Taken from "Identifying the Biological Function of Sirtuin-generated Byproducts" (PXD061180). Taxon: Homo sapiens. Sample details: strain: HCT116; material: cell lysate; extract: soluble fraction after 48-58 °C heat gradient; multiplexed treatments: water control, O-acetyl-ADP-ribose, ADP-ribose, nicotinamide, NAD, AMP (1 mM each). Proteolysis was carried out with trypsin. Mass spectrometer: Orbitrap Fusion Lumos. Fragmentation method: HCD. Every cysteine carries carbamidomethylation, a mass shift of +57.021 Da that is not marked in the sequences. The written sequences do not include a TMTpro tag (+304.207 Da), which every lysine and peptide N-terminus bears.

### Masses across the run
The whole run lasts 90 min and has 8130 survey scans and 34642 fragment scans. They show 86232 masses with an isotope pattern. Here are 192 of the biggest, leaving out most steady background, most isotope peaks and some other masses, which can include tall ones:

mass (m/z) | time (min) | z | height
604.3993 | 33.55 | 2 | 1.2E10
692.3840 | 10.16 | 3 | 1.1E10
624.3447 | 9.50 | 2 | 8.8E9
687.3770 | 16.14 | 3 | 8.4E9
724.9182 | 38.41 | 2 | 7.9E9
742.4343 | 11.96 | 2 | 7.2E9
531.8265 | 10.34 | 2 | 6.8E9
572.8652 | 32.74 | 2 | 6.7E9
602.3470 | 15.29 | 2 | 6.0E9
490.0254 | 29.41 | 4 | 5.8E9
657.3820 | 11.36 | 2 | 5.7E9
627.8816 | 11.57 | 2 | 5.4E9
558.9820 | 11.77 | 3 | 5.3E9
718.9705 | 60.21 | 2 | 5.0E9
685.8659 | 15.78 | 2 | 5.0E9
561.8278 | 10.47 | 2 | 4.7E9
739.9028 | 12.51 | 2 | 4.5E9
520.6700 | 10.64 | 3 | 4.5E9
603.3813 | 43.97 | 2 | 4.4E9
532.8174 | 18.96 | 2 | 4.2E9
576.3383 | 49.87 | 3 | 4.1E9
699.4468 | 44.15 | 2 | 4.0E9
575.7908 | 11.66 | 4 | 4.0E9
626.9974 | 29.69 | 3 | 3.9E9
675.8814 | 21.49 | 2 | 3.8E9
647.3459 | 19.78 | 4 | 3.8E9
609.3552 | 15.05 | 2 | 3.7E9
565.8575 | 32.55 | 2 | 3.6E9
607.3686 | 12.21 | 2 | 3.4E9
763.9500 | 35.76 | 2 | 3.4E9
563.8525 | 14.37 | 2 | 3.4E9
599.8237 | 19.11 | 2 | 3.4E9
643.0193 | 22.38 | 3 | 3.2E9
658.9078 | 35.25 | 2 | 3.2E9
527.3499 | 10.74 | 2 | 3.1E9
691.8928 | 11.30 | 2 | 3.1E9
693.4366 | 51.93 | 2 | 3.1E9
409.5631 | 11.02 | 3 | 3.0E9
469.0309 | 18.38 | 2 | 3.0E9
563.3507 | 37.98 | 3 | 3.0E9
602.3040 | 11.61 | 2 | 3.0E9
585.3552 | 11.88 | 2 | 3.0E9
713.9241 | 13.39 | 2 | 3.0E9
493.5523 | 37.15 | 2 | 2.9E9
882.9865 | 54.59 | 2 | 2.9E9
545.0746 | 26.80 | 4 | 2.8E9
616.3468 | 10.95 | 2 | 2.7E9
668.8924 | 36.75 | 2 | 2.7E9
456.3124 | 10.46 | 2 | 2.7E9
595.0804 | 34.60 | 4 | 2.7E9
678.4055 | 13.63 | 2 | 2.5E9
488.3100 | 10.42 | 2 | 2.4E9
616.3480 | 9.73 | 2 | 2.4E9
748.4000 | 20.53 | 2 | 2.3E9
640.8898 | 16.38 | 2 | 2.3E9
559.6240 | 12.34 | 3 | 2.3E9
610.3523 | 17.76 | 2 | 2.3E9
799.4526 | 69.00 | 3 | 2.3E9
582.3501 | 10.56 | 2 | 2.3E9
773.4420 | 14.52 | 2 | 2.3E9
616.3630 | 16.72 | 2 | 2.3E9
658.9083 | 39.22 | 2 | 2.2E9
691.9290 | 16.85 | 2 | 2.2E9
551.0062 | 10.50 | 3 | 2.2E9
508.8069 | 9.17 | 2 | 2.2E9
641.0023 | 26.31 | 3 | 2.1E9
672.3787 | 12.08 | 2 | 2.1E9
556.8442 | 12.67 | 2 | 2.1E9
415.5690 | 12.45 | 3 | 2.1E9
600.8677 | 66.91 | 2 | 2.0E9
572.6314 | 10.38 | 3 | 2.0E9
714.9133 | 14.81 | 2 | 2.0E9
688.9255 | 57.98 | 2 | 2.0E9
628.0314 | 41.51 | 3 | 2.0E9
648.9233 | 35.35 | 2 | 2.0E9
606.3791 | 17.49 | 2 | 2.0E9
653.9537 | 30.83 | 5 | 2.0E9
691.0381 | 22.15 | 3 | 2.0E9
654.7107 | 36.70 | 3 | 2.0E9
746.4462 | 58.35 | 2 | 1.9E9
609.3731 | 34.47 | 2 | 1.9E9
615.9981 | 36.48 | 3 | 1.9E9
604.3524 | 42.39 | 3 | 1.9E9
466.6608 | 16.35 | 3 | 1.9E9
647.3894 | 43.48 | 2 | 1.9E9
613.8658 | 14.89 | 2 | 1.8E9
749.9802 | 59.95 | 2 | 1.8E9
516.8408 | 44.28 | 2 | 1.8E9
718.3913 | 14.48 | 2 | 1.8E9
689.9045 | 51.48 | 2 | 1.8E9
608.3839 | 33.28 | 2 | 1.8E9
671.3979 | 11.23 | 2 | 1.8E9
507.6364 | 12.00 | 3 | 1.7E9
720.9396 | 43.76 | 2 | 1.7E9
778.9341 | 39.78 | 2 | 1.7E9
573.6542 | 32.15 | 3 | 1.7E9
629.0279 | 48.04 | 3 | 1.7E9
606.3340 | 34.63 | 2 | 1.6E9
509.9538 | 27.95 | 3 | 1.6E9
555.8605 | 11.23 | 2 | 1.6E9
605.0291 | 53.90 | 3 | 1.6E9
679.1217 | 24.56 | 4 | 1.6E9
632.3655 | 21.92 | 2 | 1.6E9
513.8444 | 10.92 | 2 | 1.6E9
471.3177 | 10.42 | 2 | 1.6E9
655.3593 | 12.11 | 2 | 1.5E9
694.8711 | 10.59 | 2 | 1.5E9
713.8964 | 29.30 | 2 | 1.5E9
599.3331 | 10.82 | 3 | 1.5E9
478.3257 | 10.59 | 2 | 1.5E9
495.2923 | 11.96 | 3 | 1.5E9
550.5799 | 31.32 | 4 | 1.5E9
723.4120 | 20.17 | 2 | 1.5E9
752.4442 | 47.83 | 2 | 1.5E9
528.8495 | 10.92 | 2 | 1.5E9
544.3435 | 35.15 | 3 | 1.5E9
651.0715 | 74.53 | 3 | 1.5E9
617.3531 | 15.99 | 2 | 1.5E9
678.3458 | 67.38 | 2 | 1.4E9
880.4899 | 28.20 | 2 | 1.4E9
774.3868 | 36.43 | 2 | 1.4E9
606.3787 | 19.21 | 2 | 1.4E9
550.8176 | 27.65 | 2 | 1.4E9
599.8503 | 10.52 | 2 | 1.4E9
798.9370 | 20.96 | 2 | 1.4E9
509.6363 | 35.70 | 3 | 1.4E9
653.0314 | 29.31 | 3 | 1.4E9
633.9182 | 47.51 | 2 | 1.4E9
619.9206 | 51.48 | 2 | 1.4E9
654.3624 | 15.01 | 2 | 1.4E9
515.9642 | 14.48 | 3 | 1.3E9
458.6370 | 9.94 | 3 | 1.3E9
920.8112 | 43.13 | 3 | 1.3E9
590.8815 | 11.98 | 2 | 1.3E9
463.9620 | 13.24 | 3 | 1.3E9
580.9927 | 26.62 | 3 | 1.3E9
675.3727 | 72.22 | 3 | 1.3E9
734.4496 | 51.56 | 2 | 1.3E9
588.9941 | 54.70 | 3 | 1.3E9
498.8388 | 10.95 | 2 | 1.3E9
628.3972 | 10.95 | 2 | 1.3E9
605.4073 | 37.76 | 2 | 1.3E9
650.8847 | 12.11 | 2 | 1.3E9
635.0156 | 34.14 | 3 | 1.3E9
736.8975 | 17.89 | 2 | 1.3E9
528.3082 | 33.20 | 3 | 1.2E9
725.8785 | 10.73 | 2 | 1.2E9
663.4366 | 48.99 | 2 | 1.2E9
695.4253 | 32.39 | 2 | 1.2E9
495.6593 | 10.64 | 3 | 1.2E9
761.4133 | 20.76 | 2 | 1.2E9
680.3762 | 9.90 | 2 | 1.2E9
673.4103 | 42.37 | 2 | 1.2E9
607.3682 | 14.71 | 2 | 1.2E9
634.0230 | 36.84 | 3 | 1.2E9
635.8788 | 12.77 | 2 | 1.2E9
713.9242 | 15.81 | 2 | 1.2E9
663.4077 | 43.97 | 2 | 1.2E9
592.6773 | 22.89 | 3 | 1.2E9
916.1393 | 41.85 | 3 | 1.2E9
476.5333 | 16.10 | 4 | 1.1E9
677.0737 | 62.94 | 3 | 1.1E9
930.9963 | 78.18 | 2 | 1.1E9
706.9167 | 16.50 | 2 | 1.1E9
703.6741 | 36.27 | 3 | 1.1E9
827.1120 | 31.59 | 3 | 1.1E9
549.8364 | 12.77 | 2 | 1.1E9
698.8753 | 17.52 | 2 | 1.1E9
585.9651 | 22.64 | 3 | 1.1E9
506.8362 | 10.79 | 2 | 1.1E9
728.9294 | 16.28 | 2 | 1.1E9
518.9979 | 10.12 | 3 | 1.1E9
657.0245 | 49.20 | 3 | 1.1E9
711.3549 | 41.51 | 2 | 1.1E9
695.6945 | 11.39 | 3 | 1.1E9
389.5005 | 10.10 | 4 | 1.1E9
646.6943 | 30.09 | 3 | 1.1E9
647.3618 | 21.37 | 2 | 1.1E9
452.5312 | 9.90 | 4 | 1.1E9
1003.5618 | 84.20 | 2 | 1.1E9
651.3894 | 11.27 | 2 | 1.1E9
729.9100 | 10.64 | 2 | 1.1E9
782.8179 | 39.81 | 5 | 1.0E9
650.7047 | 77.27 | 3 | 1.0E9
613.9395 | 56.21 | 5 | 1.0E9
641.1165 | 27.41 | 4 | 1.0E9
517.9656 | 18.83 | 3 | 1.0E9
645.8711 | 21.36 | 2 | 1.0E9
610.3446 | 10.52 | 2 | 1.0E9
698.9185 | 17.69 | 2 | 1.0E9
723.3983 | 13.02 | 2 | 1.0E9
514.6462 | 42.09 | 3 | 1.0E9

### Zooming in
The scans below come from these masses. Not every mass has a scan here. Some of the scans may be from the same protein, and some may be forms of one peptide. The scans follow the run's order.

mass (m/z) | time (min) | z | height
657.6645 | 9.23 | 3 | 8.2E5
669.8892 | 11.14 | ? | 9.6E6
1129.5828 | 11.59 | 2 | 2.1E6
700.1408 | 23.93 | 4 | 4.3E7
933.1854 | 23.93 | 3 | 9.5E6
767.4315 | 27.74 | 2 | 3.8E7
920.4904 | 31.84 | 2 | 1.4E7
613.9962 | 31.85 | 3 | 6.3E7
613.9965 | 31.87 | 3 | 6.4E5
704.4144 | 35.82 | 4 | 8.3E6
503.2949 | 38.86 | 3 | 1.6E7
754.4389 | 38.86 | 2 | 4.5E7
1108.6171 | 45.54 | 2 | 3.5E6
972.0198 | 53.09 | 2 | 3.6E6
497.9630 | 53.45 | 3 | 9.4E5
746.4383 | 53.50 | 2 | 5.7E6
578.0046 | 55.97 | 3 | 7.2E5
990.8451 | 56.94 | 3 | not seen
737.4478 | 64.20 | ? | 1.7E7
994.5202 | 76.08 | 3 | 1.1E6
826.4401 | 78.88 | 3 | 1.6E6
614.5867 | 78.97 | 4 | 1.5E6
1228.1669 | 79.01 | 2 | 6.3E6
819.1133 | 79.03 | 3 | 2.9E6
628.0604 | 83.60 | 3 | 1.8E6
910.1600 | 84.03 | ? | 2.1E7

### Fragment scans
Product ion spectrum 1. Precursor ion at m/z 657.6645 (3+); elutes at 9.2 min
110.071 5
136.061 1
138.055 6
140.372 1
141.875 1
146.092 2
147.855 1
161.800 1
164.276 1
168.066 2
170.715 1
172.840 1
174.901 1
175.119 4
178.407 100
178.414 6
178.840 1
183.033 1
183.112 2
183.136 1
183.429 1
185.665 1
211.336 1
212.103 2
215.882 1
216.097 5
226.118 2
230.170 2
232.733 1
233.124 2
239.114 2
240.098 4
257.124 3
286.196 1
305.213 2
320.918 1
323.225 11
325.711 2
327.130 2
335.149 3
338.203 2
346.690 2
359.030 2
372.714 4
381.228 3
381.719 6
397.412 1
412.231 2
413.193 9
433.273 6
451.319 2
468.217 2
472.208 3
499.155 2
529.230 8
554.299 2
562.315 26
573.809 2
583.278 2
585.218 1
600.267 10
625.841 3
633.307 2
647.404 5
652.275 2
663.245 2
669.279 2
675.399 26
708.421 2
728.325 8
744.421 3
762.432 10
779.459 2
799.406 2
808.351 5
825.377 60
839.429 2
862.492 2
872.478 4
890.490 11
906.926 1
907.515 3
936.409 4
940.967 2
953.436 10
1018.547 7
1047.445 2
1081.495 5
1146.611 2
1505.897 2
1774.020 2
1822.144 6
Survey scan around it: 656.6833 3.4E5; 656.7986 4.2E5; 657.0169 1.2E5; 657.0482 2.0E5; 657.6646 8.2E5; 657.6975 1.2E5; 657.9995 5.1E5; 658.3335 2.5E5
Ion assignments:
mz,ion
110.071,Imm-H
175.119,y1
216.097,int(SQ)
226.118,int(QP)
257.124,int(QQ)
305.213,cleaved tag
335.149,y2
413.193,y7^2+
433.273,b1
472.208,y3
529.230,y4
562.315,b2
600.267,y5
647.404,a3
675.399,b3
728.325,y6
744.421,b4-H2O
762.432,b4
808.351,y7-NH3
825.377,y7
862.492,a5
872.478,b5-H2O
890.490,b5
936.409,y8-NH3
953.436,y8
1018.547,b6
1081.495,y9
1146.611,b7
What it could be: {"QELSQQQPQAGHCR": 0.99}
From: E3 ubiquitin-protein ligase SMURF2 (SMURF2, Q9HAU4)

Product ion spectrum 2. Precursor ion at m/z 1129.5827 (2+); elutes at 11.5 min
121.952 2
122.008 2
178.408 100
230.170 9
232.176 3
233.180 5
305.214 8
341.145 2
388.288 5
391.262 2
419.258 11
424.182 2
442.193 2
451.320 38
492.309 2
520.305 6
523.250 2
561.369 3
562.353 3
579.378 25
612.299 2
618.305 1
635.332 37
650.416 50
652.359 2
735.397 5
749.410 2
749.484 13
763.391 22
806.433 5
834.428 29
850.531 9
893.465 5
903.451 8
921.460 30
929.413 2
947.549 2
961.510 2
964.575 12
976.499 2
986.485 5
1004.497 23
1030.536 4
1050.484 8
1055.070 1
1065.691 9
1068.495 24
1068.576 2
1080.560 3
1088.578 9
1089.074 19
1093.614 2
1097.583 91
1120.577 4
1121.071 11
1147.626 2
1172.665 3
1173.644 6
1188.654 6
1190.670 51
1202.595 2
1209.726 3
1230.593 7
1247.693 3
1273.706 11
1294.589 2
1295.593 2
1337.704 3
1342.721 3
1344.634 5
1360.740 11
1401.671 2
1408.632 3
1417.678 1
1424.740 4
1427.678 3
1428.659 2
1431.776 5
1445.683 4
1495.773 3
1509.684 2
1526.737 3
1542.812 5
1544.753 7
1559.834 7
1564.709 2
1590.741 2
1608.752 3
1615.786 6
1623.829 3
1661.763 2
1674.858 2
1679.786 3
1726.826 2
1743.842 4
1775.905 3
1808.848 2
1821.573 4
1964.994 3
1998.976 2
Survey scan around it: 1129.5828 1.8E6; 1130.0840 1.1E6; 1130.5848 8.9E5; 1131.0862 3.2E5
Ion assignments:
mz,ion
305.214,cleaved tag
341.145,int(PEN)
391.262,a1
419.258,b1
442.193,int(PENT)
451.320,y1
492.309,a2
520.305,b2
561.369,y2-H2O
562.353,y2-NH3
579.378,y2
612.299,int(PENTVA)
618.305,b3-NH3
635.332,b3
650.416,y3
735.397,a4
749.484,y4
763.391,b4
806.433,a5
834.428,b5
850.531,y5
893.465,a6
903.451,b6-H2O
921.460,b6
947.549,y6-NH3
964.575,y6
1004.497,b7-CH4SO
1050.484,b7-H2O
1068.495,b7
1093.614,y7
1097.583,p-CH4SO^2+
1120.577,p-H2O^2+
1121.071,p-NH3^2+
1172.665,y8-H2O
1173.644,y8-NH3
1190.670,y8
1230.593,b9-CH4SO
1273.706,y9-CH4SO
1294.589,b9
1295.593,b9 iso1
1337.704,y9
1344.634,b10-CH4SO
1360.740,y10-CH4SO
1408.632,b10
1424.740,y10
1431.776,y11-CH4SO
1445.683,b11-CH4SO
1495.773,y11
1509.684,b11
1544.753,b12-CH4SO
1559.834,y12-CH4SO
1590.741,b12-H2O
1608.752,b12
1615.786,b13-CH4SO
1623.829,y12
1661.763,b13-H2O
1674.858,y13-CH4SO
1679.786,b13
1743.842,b14-CH4SO
1775.905,y14-CH4SO
What it could be: {"NTDQASM[Oxidation]PENTVAQK": 0.99}
From: Myosin-10 (MYH10, P35580)

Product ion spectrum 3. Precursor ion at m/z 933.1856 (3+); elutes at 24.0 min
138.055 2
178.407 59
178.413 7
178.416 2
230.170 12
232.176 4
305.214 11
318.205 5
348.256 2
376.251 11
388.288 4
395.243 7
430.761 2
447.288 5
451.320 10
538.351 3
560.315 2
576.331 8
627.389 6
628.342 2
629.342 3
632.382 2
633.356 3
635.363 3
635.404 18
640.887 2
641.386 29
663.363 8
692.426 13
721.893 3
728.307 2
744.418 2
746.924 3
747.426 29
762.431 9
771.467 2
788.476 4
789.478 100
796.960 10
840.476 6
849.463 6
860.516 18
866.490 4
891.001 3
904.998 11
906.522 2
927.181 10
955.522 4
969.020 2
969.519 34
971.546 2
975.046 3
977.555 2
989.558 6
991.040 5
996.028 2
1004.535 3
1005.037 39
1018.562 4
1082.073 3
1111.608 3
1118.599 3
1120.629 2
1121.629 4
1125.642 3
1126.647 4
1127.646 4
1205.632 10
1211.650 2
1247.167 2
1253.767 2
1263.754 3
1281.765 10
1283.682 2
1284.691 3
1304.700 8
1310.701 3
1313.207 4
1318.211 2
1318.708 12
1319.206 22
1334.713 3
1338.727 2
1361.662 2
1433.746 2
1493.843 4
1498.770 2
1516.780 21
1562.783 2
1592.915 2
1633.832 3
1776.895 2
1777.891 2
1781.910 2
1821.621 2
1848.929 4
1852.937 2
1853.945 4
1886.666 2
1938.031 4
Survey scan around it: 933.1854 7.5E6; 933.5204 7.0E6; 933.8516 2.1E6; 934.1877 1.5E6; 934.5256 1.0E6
Ion assignments:
mz,ion
305.214,cleaved tag
318.205,y3^2+
348.256,a1
376.251,b1
395.243,y5^2+
430.761,y6^2+
447.288,b2
451.320,y1
538.351,y2
576.331,b3
632.382,b7-H2O^2+
635.363,a4
635.404,y3
641.386,b7^2+
663.363,b4
692.426,y4
744.418,b5-H2O
747.426,b9^2+
762.431,b5
771.467,y5-H2O
789.478,y5
796.960,b10^2+
840.476,b11^2+
849.463,b6
860.516,y6
904.998,b12^2+
927.181,p-H2O^3+
969.519,b13^2+
971.546,y7-H2O
975.046,y13^2+
989.558,y7
996.028,b14-H2O^2+
1005.037,b14^2+
1018.562,y14^2+
1082.073,b16^2+
1111.608,y16^2+
1118.599,y8
1205.632,y9
1211.650,y18^2+
1253.767,a7
1263.754,b7-H2O
1281.765,b7
1304.700,y10
1493.843,b9
1498.770,y12-H2O
1516.780,y12
1592.915,b10
1938.031,b13
What it could be: {"AAESVSKPDVSEEAPGPSK": 0.99}
From: Replication termination factor 2 (RTF2, Q9BY42)

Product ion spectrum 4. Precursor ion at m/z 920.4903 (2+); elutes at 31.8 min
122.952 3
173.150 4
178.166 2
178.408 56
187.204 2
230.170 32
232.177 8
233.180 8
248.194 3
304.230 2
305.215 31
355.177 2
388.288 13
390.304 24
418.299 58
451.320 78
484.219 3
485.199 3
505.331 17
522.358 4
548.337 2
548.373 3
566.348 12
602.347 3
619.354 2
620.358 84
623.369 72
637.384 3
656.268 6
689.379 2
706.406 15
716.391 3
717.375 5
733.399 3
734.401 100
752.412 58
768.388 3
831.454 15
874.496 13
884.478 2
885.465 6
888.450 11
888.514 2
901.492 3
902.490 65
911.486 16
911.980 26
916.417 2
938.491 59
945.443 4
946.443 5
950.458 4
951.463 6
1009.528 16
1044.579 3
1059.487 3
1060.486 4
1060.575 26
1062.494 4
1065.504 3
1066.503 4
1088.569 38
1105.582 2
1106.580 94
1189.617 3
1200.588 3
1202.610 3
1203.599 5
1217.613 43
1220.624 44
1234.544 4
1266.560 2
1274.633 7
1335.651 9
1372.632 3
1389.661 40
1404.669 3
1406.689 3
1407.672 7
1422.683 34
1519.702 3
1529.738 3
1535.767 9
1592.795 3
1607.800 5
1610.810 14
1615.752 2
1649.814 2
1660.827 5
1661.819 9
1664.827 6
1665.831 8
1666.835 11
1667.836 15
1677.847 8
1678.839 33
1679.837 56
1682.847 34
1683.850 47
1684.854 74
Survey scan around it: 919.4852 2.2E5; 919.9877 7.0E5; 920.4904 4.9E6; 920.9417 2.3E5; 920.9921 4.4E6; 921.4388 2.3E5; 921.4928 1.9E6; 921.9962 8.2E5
Ion assignments:
mz,ion
305.215,cleaved tag
355.177,int(PAW)
390.304,a1
418.299,b1
451.320,y1
484.219,int(PAWE)
505.331,b2
548.337,y2-H2O
566.348,y2
602.347,b3-H2O
620.358,b3
623.369,y3
656.268,int(PAWEGD)
706.406,a4
716.391,b4-H2O
717.375,b4-NH3
734.401,b4
752.412,y4
831.454,b5
874.496,a6
884.478,b6-H2O
885.465,b6-NH3
902.490,b6
911.486,p-H2O^2+
911.980,p-NH3^2+
938.491,y5
1009.528,y6
1060.575,a7
1088.569,b7
1106.580,y7
1189.617,a8
1200.588,b8-NH3
1202.610,y8-H2O
1203.599,y8-NH3
1217.613,b8
1220.624,y8
1274.633,b9
1335.651,y9
1372.632,b10-NH3
1389.661,b10
1404.669,y10-H2O
1422.683,y10
What it could be: {"LSDNPAWEGDK": 0.99}
From: Replication termination factor 2 (RTF2, Q9BY42)

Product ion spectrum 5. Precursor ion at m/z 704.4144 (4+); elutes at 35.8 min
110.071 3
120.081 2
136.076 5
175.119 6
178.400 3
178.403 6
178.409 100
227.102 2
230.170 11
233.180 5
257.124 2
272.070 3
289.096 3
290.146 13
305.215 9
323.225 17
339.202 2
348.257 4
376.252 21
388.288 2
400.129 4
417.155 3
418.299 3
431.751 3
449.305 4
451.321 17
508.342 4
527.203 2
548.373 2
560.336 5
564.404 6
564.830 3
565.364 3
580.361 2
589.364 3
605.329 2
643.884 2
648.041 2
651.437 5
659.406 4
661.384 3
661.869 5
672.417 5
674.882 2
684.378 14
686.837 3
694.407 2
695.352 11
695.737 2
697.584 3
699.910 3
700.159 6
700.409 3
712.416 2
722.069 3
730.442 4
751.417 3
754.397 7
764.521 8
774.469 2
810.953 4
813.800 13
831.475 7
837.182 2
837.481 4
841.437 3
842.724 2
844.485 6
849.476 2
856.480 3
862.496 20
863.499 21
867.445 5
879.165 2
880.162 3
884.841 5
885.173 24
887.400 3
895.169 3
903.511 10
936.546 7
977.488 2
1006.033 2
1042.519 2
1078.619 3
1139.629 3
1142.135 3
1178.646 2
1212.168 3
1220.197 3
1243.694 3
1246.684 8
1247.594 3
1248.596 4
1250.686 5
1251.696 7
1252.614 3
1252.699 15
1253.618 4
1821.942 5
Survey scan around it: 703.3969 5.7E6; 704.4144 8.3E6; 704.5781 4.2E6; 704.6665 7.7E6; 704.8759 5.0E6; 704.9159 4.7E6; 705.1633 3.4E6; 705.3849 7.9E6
Ion assignments: -
What it could be: no peptide assigned

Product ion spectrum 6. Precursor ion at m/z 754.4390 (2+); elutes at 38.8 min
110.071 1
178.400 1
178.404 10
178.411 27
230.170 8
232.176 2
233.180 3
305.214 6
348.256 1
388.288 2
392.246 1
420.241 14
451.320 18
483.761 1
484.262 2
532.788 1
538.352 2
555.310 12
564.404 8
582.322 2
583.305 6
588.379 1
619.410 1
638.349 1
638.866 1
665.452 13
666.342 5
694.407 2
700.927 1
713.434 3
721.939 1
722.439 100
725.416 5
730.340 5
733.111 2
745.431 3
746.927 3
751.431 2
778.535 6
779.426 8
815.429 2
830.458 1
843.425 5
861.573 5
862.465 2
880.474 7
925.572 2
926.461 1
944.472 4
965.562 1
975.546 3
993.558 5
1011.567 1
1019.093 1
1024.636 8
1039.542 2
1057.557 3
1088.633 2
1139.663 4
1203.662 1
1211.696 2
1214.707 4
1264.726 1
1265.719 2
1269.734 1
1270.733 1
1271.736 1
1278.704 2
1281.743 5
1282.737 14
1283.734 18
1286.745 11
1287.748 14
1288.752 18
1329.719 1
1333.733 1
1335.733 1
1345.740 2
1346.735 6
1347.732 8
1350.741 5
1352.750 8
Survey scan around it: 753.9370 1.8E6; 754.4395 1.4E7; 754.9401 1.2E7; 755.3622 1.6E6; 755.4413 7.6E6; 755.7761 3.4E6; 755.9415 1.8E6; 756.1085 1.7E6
Ion assignments:
mz,ion
305.214,cleaved tag
392.246,a1
420.241,b1
451.320,y1
555.310,a2
564.404,y2
583.305,b2
665.452,y3
666.342,b3-CH4SO
722.439,p-CH4SO^2+
730.340,b3
745.431,p-H2O^2+
778.535,y4
779.426,b4-CH4SO
815.429,a4
843.425,b4
861.573,y5-CH4SO
880.474,b5-CH4SO
925.572,y5
926.461,b5-H2O
944.472,b5
993.558,b6-CH4SO
1024.636,y6-CH4SO
1039.542,b6-H2O
1057.557,b6
1088.633,y6
What it could be: {"DYM[Oxidation]ITLK": 0.99}
From: Kit ligand (KITLG, P21583)

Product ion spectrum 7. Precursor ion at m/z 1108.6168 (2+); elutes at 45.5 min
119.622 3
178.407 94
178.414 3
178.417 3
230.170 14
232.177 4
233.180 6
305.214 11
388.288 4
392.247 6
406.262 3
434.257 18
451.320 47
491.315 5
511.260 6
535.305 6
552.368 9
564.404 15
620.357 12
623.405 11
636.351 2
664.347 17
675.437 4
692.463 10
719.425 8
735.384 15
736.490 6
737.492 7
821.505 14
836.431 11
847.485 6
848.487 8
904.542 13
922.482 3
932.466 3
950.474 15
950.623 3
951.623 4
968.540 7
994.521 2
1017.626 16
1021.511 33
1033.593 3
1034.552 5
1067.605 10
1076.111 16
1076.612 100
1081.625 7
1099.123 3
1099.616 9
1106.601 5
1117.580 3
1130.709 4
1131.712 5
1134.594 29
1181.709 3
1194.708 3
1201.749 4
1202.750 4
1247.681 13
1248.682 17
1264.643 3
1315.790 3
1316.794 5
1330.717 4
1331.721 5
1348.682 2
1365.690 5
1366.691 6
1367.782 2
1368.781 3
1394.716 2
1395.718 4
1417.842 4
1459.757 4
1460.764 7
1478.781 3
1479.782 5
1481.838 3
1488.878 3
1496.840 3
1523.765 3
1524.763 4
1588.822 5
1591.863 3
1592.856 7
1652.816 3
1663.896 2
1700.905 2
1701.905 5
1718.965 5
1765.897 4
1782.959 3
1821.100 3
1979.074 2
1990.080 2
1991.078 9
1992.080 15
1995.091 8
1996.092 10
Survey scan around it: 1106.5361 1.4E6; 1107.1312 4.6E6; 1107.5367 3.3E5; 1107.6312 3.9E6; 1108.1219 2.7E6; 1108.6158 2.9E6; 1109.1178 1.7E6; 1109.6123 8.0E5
Ion assignments:
mz,ion
305.214,cleaved tag
406.262,a1
434.257,b1
451.320,y1
535.305,b2
564.404,y2
636.351,a3
664.347,b3
675.437,y3-NH3
692.463,y3
735.384,b4
821.505,y4
836.431,b5
904.542,y5-CH4SO
922.482,a6
932.466,b6-H2O
950.474,b6
968.540,y5
1017.626,y6-CH4SO
1021.511,b7
1076.111,p-CH4SO^2+
1076.612,p-CH4SO^2+ iso1
1081.625,y6
1106.601,a8
1130.709,y7-CH4SO
1131.712,y7-CH4SO iso1
1134.594,b8
1194.708,y7
1201.749,y8-CH4SO
1202.750,y8-CH4SO iso1
1247.681,b9
1248.682,b9 iso1
1315.790,y9-CH4SO
1316.794,y9-CH4SO iso1
1330.717,b10-CH4SO
1331.721,b10-CH4SO iso1
1394.716,b10
1395.718,b10 iso1
1459.757,b11-CH4SO
1460.764,b11-CH4SO iso1
1523.765,b11
1524.763,b11 iso1
1663.896,y12-NH3
1700.905,b13-CH4SO
1701.905,b13-CH4SO iso1
What it could be: {"ETEATNAILM[Oxidation]EQIK isolated at M+1": 0.99}
From: GRIP and coiled-coil domain-containing protein 2 (GCC2, Q8IWJ2)

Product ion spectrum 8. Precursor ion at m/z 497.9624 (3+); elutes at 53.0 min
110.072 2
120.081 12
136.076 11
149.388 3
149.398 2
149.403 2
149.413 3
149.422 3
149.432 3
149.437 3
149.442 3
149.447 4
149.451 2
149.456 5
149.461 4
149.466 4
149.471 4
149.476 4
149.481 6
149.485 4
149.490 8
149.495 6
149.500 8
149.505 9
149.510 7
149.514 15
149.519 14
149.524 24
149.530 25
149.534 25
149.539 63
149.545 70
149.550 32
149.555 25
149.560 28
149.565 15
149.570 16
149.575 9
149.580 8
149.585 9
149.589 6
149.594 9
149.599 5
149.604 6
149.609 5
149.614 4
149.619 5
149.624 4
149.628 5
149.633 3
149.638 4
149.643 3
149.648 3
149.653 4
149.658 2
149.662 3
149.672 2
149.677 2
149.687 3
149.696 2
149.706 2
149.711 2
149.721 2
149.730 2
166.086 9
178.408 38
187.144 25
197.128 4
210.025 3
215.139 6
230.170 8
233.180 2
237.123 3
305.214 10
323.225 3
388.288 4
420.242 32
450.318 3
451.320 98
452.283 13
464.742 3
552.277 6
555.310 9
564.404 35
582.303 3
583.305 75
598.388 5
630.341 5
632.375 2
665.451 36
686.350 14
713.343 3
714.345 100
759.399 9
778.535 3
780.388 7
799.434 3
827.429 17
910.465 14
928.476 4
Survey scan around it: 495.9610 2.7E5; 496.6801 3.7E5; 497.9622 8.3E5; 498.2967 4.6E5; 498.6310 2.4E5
Relative to scan 6, this peptide measures about 16.00 Da lighter. Shared peaks include scan 6's b1, b2, y1, y2, y3 and y4. Moved by the same mass: that scan's b3 to 714.345, b4 to 827.429, b5 to 928.476.
Ion assignments:
mz,ion
136.076,Imm-Y
305.214,cleaved tag
420.242,b1
451.320,y1
555.310,a2
564.404,y2
583.305,b2
665.451,y3
686.350,a3
714.345,b3
778.535,y4
799.434,a4
827.429,b4
910.465,b5-H2O
928.476,b5
What it could be: {"DYMITLK": 0.99}
From: Kit ligand (KITLG, P21583)

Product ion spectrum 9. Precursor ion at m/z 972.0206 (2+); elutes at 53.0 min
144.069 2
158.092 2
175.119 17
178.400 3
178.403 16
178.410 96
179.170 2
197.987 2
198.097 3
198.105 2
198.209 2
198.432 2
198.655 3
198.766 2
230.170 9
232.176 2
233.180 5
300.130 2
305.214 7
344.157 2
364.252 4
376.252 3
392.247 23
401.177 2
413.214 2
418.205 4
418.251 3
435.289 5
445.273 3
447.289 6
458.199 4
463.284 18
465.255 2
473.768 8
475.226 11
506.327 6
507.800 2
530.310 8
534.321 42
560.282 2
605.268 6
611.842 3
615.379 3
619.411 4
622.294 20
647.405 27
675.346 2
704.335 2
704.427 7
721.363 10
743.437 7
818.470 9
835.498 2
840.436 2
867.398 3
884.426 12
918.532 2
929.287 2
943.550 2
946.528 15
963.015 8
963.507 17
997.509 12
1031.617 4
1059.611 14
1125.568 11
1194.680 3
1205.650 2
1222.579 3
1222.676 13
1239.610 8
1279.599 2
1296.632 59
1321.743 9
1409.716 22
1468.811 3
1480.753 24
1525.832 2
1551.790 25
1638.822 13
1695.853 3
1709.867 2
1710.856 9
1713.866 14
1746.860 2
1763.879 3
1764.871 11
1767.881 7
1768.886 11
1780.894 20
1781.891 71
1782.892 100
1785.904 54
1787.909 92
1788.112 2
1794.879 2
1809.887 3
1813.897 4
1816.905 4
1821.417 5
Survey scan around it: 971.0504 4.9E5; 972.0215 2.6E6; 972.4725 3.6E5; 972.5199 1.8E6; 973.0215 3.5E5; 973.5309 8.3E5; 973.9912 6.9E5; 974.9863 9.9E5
Ion assignments:
mz,ion
158.092,y1-NH3
175.119,y1
300.130,int(GNQ)
305.214,cleaved tag
344.157,y3-NH3
364.252,a1
392.247,b1
401.177,y4-NH3
413.214,int(IGNQ)
418.205,y4
435.289,a2
445.273,b2-H2O
458.199,y5-NH3
463.284,b2
475.226,y5
506.327,a3
534.321,b3
605.268,y6-NH3
619.411,a4
622.294,y6
647.405,b4
704.335,y7-NH3
704.427,b5
721.363,y7
818.470,b6
867.398,y8-NH3
884.426,y8
918.532,a7
946.528,b7
963.015,p-H2O^2+
963.507,p-NH3^2+
997.509,y9
1031.617,a8
1059.611,b8
1125.568,y10
1194.680,a9
1205.650,b9-NH3
1222.579,y11-NH3
1222.676,b9
1239.610,y11
1279.599,y12-NH3
1296.632,y12
1321.743,b10
1409.716,y13
1468.811,b11
1480.753,y14
1525.832,b12
1551.790,y15
What it could be: {"SAAIGNQLYVFGGGER": 0.99}
From: Rab9 effector protein with kelch motifs (RABEPK, Q7Z6M1)

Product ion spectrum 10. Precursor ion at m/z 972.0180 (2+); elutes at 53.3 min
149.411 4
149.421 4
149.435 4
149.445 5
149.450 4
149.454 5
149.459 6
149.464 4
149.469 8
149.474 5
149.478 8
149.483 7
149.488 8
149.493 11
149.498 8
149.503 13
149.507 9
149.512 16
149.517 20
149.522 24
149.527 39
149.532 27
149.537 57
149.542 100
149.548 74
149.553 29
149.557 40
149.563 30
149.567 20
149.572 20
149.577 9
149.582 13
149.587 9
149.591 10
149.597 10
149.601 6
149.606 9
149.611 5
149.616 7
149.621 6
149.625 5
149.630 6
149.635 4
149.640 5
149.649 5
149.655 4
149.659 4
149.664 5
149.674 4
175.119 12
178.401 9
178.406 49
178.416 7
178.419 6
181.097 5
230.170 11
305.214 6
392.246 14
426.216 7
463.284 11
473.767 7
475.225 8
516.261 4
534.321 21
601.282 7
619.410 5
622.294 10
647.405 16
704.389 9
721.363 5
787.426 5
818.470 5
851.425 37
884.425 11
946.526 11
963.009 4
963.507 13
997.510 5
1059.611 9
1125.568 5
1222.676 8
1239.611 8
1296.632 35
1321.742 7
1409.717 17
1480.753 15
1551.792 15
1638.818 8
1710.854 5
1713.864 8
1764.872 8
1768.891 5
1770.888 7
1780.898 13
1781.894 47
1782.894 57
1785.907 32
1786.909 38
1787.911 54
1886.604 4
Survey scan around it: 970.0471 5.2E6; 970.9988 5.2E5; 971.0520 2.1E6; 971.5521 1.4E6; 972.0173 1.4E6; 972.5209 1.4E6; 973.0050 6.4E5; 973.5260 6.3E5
The same precursor as scan 9 and at about the same time. The peaks in common include that scan's y8, y9, y10, y11, y12, y13, y14 and y15.
Ion assignments:
mz,ion
175.119,y1
305.214,cleaved tag
392.246,b1
463.284,b2
475.225,y5
534.321,b3
619.410,a4
622.294,y6
647.405,b4
721.363,y7
818.470,b6
884.425,y8
946.526,b7
963.009,p-H2O^2+
963.507,p-NH3^2+
997.510,y9
1059.611,b8
1125.568,y10
1222.676,b9
1239.611,y11
1296.632,y12
1321.742,b10
1409.717,y13
1480.753,y14
1551.792,y15
What it could be: {"SAAIGNQLYVFGGGER": 0.99}
From: Rab9 effector protein with kelch motifs (RABEPK, Q7Z6M1)

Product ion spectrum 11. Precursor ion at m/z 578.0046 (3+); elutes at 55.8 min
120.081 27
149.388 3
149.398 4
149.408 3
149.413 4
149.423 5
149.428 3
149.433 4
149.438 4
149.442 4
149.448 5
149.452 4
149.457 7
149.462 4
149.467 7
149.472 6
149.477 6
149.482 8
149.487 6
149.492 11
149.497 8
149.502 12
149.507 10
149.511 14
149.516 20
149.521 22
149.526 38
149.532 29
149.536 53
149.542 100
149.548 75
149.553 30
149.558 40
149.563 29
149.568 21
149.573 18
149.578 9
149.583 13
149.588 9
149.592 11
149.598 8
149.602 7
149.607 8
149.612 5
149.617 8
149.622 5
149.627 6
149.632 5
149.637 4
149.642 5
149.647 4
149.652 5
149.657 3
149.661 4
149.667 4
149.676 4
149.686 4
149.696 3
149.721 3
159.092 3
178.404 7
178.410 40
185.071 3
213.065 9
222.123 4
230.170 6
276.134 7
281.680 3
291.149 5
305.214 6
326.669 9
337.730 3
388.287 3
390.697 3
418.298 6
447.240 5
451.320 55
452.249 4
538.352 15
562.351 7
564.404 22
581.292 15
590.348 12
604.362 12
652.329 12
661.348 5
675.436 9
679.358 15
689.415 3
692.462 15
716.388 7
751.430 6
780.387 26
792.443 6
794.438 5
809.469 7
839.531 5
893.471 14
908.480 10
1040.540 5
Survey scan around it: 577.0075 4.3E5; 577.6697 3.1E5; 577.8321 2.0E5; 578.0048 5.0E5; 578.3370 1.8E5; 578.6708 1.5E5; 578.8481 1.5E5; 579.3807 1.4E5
Ion assignments:
mz,ion
120.081,Imm-F
305.214,cleaved tag
451.320,y1
452.249,b1
564.404,y2
581.292,b2
652.329,b3
675.436,y3-NH3
692.462,y3
716.388,b4-CH4SO
780.387,b4
839.531,y4
893.471,b5
1040.540,b6
What it could be: {"M[Oxidation]EAQLFQLK": 0.99}
From: GRIP and coiled-coil domain-containing protein 2 (GCC2, Q8IWJ2)

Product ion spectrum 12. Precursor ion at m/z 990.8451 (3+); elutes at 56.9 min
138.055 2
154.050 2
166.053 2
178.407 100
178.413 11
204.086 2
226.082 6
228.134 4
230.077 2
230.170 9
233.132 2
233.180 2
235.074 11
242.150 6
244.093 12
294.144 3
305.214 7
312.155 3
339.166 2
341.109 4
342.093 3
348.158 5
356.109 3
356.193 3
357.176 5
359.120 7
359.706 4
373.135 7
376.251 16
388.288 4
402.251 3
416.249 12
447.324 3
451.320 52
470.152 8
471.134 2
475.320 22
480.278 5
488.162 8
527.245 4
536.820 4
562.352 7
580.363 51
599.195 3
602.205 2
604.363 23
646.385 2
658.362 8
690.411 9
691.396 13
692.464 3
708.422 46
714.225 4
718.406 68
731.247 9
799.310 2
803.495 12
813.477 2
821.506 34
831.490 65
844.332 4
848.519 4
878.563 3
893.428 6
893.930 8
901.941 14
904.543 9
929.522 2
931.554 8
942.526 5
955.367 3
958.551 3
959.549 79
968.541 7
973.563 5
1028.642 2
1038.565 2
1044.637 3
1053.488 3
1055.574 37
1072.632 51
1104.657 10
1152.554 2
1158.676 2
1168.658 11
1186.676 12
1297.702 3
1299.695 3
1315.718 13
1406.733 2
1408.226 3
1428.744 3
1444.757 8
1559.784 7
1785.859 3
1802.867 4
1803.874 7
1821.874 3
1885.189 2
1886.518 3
Ion assignments:
mz,ion
226.082,int(EN-H2O)
228.134,int(NI)
230.077,int(DN)
235.074,int(SM[Oxidation])
242.150,int(IQ)
244.093,int(EN)
305.214,cleaved tag
339.166,int(ENI-H2O)
341.109,int(EDN-H2O)
348.158,int(ISM[Oxidation])
356.193,int(NIQ)
357.176,int(ENI)
359.120,int(EDN)
373.135,int(NEE)
376.251,b1
402.251,y4-H2O^2+
447.324,a2
451.320,y1
475.320,b2
488.162,int(NEED)
562.352,y2-H2O
580.363,y2
604.363,b3
690.411,y3-H2O
691.396,y3-NH3
708.422,y3
718.406,b4
803.495,y4-H2O
813.477,b5-H2O
821.506,y4
831.490,b5
904.543,y5-CH4SO
931.554,a6
942.526,b6-NH3
959.549,b6
968.541,y5
1044.637,a7
1055.574,y6
1072.632,b7
1104.657,y7-CH4SO
1158.676,a8
1168.658,y7
1186.676,b8
1297.702,y8
1315.718,b9
1444.757,b10
1559.784,b11
1785.859,b13-NH3
1802.867,b13
1803.874,b13 iso1
What it could be: {"AVENIQINEEDNEISM[Oxidation]LQEK": 0.99}
From: Kit ligand (KITLG, P21583)

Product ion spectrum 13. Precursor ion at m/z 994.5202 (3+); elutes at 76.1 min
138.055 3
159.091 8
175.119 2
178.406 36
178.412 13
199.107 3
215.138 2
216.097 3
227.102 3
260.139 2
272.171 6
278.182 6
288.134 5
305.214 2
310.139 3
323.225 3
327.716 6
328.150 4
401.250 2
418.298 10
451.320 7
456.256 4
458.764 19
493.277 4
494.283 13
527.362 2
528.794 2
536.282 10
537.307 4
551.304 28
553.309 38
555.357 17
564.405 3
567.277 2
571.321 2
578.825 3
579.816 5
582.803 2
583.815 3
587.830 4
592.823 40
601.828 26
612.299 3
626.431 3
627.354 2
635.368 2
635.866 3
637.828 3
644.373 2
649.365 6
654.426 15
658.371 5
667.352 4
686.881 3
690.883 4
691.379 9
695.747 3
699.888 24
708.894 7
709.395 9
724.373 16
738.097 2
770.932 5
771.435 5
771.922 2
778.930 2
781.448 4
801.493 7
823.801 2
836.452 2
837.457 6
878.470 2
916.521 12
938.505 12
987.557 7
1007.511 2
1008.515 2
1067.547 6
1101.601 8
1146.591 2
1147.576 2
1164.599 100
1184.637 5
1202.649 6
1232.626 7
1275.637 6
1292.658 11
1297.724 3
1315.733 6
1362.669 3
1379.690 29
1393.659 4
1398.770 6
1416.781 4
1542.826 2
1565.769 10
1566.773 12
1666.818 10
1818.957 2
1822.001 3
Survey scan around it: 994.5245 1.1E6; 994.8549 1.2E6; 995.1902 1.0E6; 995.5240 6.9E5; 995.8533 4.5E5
Ion assignments:
mz,ion
159.091,Imm-W
175.119,y1
199.107,int(PE-CO)
215.138,int(TL)
216.097,int(NT)
227.102,int(PE)
260.139,int(TW-CO)
272.171,y2
278.182,b2^2+
288.134,int(TW)
305.214,cleaved tag
310.139,int(PET-H2O)
327.716,b3^2+
328.150,int(PET)
401.250,b4^2+
418.298,b1
456.256,y4
458.764,b5^2+
494.283,b6^2+
527.362,a2
536.282,y5-NH3
551.304,b7^2+
553.309,y5
555.357,b2
582.803,y11^2+
592.823,b8-H2O^2+
601.828,b8^2+
612.299,int(PETLGN)
626.431,a3
637.828,y12-H2O^2+
649.365,b9-H2O^2+
654.426,b3
658.371,b9^2+
667.352,y6
699.888,b10-H2O^2+
708.894,b10^2+
709.395,b10^2+ iso1
724.373,y7
801.493,b4
837.457,y8
916.521,b5
938.505,y9
987.557,b6
1067.547,y10
1101.601,b7
1146.591,y11-H2O
1147.576,y11-NH3
1164.599,y11
1184.637,b8-H2O
1202.649,b8
1275.637,y12-NH3
1292.658,y12
1297.724,b9-H2O
1315.733,b9
1362.669,y13-NH3
1379.690,y13
1398.770,b10-H2O
1416.781,b10
1565.769,y14
1566.773,y14 iso1
1666.818,y15
What it could be: {"LHVFDANTLTWSQPETLGNPPSPR": 0.99}
From: Rab9 effector protein with kelch motifs (RABEPK, Q7Z6M1)

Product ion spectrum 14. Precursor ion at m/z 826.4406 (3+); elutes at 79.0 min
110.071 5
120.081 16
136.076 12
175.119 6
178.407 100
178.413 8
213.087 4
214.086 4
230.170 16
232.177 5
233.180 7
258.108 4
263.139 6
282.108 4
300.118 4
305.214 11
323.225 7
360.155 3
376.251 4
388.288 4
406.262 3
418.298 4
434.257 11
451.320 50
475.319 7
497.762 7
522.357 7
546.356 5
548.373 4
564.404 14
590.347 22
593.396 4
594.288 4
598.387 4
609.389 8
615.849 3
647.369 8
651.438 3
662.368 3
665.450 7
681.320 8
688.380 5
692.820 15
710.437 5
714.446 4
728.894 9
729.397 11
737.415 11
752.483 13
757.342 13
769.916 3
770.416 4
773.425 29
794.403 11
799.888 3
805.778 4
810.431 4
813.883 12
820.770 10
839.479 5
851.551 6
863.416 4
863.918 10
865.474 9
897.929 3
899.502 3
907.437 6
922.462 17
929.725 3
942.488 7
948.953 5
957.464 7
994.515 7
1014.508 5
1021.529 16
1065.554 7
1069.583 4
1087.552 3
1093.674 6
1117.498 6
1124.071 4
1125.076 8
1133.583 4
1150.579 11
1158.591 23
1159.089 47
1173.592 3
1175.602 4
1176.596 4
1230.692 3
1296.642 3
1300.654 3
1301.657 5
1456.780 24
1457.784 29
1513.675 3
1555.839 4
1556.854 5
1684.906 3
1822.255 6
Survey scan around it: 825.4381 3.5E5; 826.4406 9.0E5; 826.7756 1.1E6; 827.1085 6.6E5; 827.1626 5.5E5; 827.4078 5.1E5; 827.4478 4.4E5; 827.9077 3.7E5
Ion assignments:
mz,ion
305.214,cleaved tag
406.262,a1
434.257,b1
451.320,y1
564.404,y2
594.288,b2
615.849,y8^2+
665.450,y3
681.320,b3
728.894,y10^2+
729.397,y10^2+ iso1
752.483,y4
769.916,y11-NH3^2+
770.416,y11-NH3^2+ iso1
794.403,b4
820.770,p-NH3^3+
851.551,y5
922.462,b5
1021.529,b6
1093.674,y7
1230.692,y8
1456.780,y10
1457.784,y10 iso1
1513.675,b10
1555.839,y11
1556.854,y11 iso1
What it could be: {"ECSLQVPEDELVSTLK plus a sodium ion in place of a proton (+21.982 Da), site not determined": 0.90}
From: Ubiquitin-like protein 4A (UBL4A, P11441)

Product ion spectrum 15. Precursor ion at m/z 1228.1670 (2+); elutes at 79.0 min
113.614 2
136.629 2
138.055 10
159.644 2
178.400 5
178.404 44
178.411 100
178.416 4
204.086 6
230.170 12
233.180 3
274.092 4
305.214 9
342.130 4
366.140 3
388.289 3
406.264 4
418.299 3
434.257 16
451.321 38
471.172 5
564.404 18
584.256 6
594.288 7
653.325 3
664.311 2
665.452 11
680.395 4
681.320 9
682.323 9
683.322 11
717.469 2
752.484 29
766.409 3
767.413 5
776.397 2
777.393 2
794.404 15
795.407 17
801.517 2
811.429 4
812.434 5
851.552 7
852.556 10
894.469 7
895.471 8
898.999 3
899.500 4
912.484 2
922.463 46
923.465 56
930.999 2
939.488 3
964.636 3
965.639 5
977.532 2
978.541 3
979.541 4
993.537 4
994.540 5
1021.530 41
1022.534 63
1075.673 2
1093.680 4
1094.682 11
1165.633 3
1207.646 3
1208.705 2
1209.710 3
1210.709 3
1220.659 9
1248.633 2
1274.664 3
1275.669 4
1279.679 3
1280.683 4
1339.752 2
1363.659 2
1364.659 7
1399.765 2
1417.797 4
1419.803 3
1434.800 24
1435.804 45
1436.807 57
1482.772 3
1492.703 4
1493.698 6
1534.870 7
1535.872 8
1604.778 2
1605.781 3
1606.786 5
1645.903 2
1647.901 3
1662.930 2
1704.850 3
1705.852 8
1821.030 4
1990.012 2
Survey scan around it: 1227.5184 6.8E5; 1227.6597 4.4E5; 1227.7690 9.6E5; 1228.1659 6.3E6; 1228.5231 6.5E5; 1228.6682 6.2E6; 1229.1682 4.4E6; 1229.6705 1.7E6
Against scan 14, this peptide measures about 21.98 Da lighter. Shared peaks include that scan's b5, b6, y1, y2, y3, y4, y5 and y7. Moved by the same mass: that scan's y8 to 1208.705, y10 to 1434.800.
Ion assignments:
mz,ion
305.214,cleaved tag
342.130,int(PED)
406.264,a1
434.257,b1
451.321,y1
471.172,int(PEDE)
564.404,y2
584.256,int(PEDEL)
594.288,b2
653.325,a3
665.452,y3
681.320,b3
683.322,int(PEDELV)
752.484,y4
766.409,a4
776.397,b4-H2O
794.404,b4
851.552,y5
894.469,a5
895.471,a5 iso1
922.463,b5
964.636,y6
993.537,a6
1021.530,b6
1075.673,y7-H2O
1093.680,y7
1208.705,y8
1434.800,y10
1604.778,b11
1605.781,b11 iso1
1606.786,b11 iso2
What it could be: {"ECSLQVPEDELVSTLK": 0.99}
From: Ubiquitin-like protein 4A (UBL4A, P11441)

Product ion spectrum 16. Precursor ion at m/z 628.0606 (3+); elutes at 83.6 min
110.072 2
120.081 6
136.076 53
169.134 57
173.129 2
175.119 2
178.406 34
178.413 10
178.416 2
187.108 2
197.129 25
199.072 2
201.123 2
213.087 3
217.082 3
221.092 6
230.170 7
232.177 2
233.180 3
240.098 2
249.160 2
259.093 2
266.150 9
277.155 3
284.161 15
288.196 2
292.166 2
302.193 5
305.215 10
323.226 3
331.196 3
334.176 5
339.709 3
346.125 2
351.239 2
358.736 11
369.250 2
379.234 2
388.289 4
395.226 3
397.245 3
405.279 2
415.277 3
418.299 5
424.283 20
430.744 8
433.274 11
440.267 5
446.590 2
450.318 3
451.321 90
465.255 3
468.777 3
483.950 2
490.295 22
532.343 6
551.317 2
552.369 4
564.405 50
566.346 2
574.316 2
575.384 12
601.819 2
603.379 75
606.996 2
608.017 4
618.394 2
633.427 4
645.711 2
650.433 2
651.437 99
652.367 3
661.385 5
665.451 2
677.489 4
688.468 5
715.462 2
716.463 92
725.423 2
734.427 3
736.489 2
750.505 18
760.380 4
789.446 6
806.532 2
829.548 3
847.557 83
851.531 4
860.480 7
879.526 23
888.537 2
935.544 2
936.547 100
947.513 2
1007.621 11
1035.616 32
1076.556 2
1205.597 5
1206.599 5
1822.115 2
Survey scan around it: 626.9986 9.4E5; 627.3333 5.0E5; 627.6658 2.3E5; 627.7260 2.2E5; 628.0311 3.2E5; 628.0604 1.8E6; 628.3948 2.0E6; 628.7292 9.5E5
Ion assignments:
mz,ion
136.076,Imm-Y
169.134,int(VP-CO)
173.129,int(SL-CO)
187.108,int(VS)
197.129,int(VP)
201.123,int(SL)
221.092,int(YG)
249.160,int(LY-CO)
266.150,int(PVS-H2O)
277.155,int(LY)
284.161,int(PVS)
305.215,cleaved tag
334.176,int(LYG)
397.245,int(PVSL)
405.279,a1
415.277,y5-H2O^2+
424.283,y5^2+
433.274,b1
451.321,y1
490.295,b2
564.405,y2
575.384,a3
603.379,b3
633.427,y3-H2O
651.437,y3
688.468,a4
716.463,b4
750.505,y4
829.548,y5-H2O
847.557,y5
851.531,a5
879.526,b5
936.547,b6
1007.621,a7
1035.616,b7
What it could be: {"QGLLYGVPVSLK": 0.99}
From: Fatty-acid amide hydrolase 1 (FAAH, O00519)

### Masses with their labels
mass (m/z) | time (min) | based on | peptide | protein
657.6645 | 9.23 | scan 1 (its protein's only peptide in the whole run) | QELSQQQPQAGHCR | SMURF2 (rests on one peptide)
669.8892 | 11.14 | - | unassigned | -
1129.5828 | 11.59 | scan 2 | NTDQASM[Oxidation]PENTVAQK | MYH10
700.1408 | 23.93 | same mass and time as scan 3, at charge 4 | AAESVSKPDVSEEAPGPSK | RTF2
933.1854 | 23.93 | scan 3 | AAESVSKPDVSEEAPGPSK | RTF2
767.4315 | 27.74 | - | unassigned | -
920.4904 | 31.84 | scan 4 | LSDNPAWEGDK | RTF2
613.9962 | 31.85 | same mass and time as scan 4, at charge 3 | LSDNPAWEGDK | RTF2
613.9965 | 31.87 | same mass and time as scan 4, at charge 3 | LSDNPAWEGDK | RTF2
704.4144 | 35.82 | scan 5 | unassigned | -
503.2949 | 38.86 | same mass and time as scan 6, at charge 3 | DYM[Oxidation]ITLK | KITLG
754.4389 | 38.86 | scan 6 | DYM[Oxidation]ITLK | KITLG
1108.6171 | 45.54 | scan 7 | ETEATNAILM[Oxidation]EQIK isolated at M+1 | GCC2
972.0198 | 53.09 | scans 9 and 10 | SAAIGNQLYVFGGGER | RABEPK
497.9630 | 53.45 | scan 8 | DYMITLK | KITLG
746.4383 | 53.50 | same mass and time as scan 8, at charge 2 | DYMITLK | KITLG
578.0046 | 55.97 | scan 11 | M[Oxidation]EAQLFQLK | GCC2
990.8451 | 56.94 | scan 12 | AVENIQINEEDNEISM[Oxidation]LQEK | KITLG
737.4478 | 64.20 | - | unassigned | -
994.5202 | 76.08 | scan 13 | LHVFDANTLTWSQPETLGNPPSPR | RABEPK
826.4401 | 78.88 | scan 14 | ECSLQVPEDELVSTLK plus a sodium ion in place of a proton (+21.982 Da), site not determined | UBL4A
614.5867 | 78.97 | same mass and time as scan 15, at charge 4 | ECSLQVPEDELVSTLK | UBL4A
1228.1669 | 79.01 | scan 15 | ECSLQVPEDELVSTLK | UBL4A
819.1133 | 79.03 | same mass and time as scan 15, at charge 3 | ECSLQVPEDELVSTLK | UBL4A
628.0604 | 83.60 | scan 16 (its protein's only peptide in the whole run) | QGLLYGVPVSLK | FAAH (rests on one peptide)
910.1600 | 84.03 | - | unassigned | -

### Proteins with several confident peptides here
- Scans 3 and 4: 2 peptides of Replication termination factor 2 (RTF2, Q9BY42). These scans cover residues 93-103 and 204-222 of its 306 residues.
- Scans 6, 8 and 12: 2 peptides of Kit ligand (KITLG, P21583). These scans cover residues 50-56 and 247-266 of its 273 residues.
- Scans 7 and 11: 2 peptides of GRIP and coiled-coil domain-containing protein 2 (GCC2, Q8IWJ2). These scans cover residues 1468-1476 and 1581-1594 of its 1684 residues.
- Scans 9, 10 and 13: 2 peptides of Rab9 effector protein with kelch motifs (RABEPK, Q7Z6M1). These scans cover residues 145-160 and 170-193 of its 372 residues.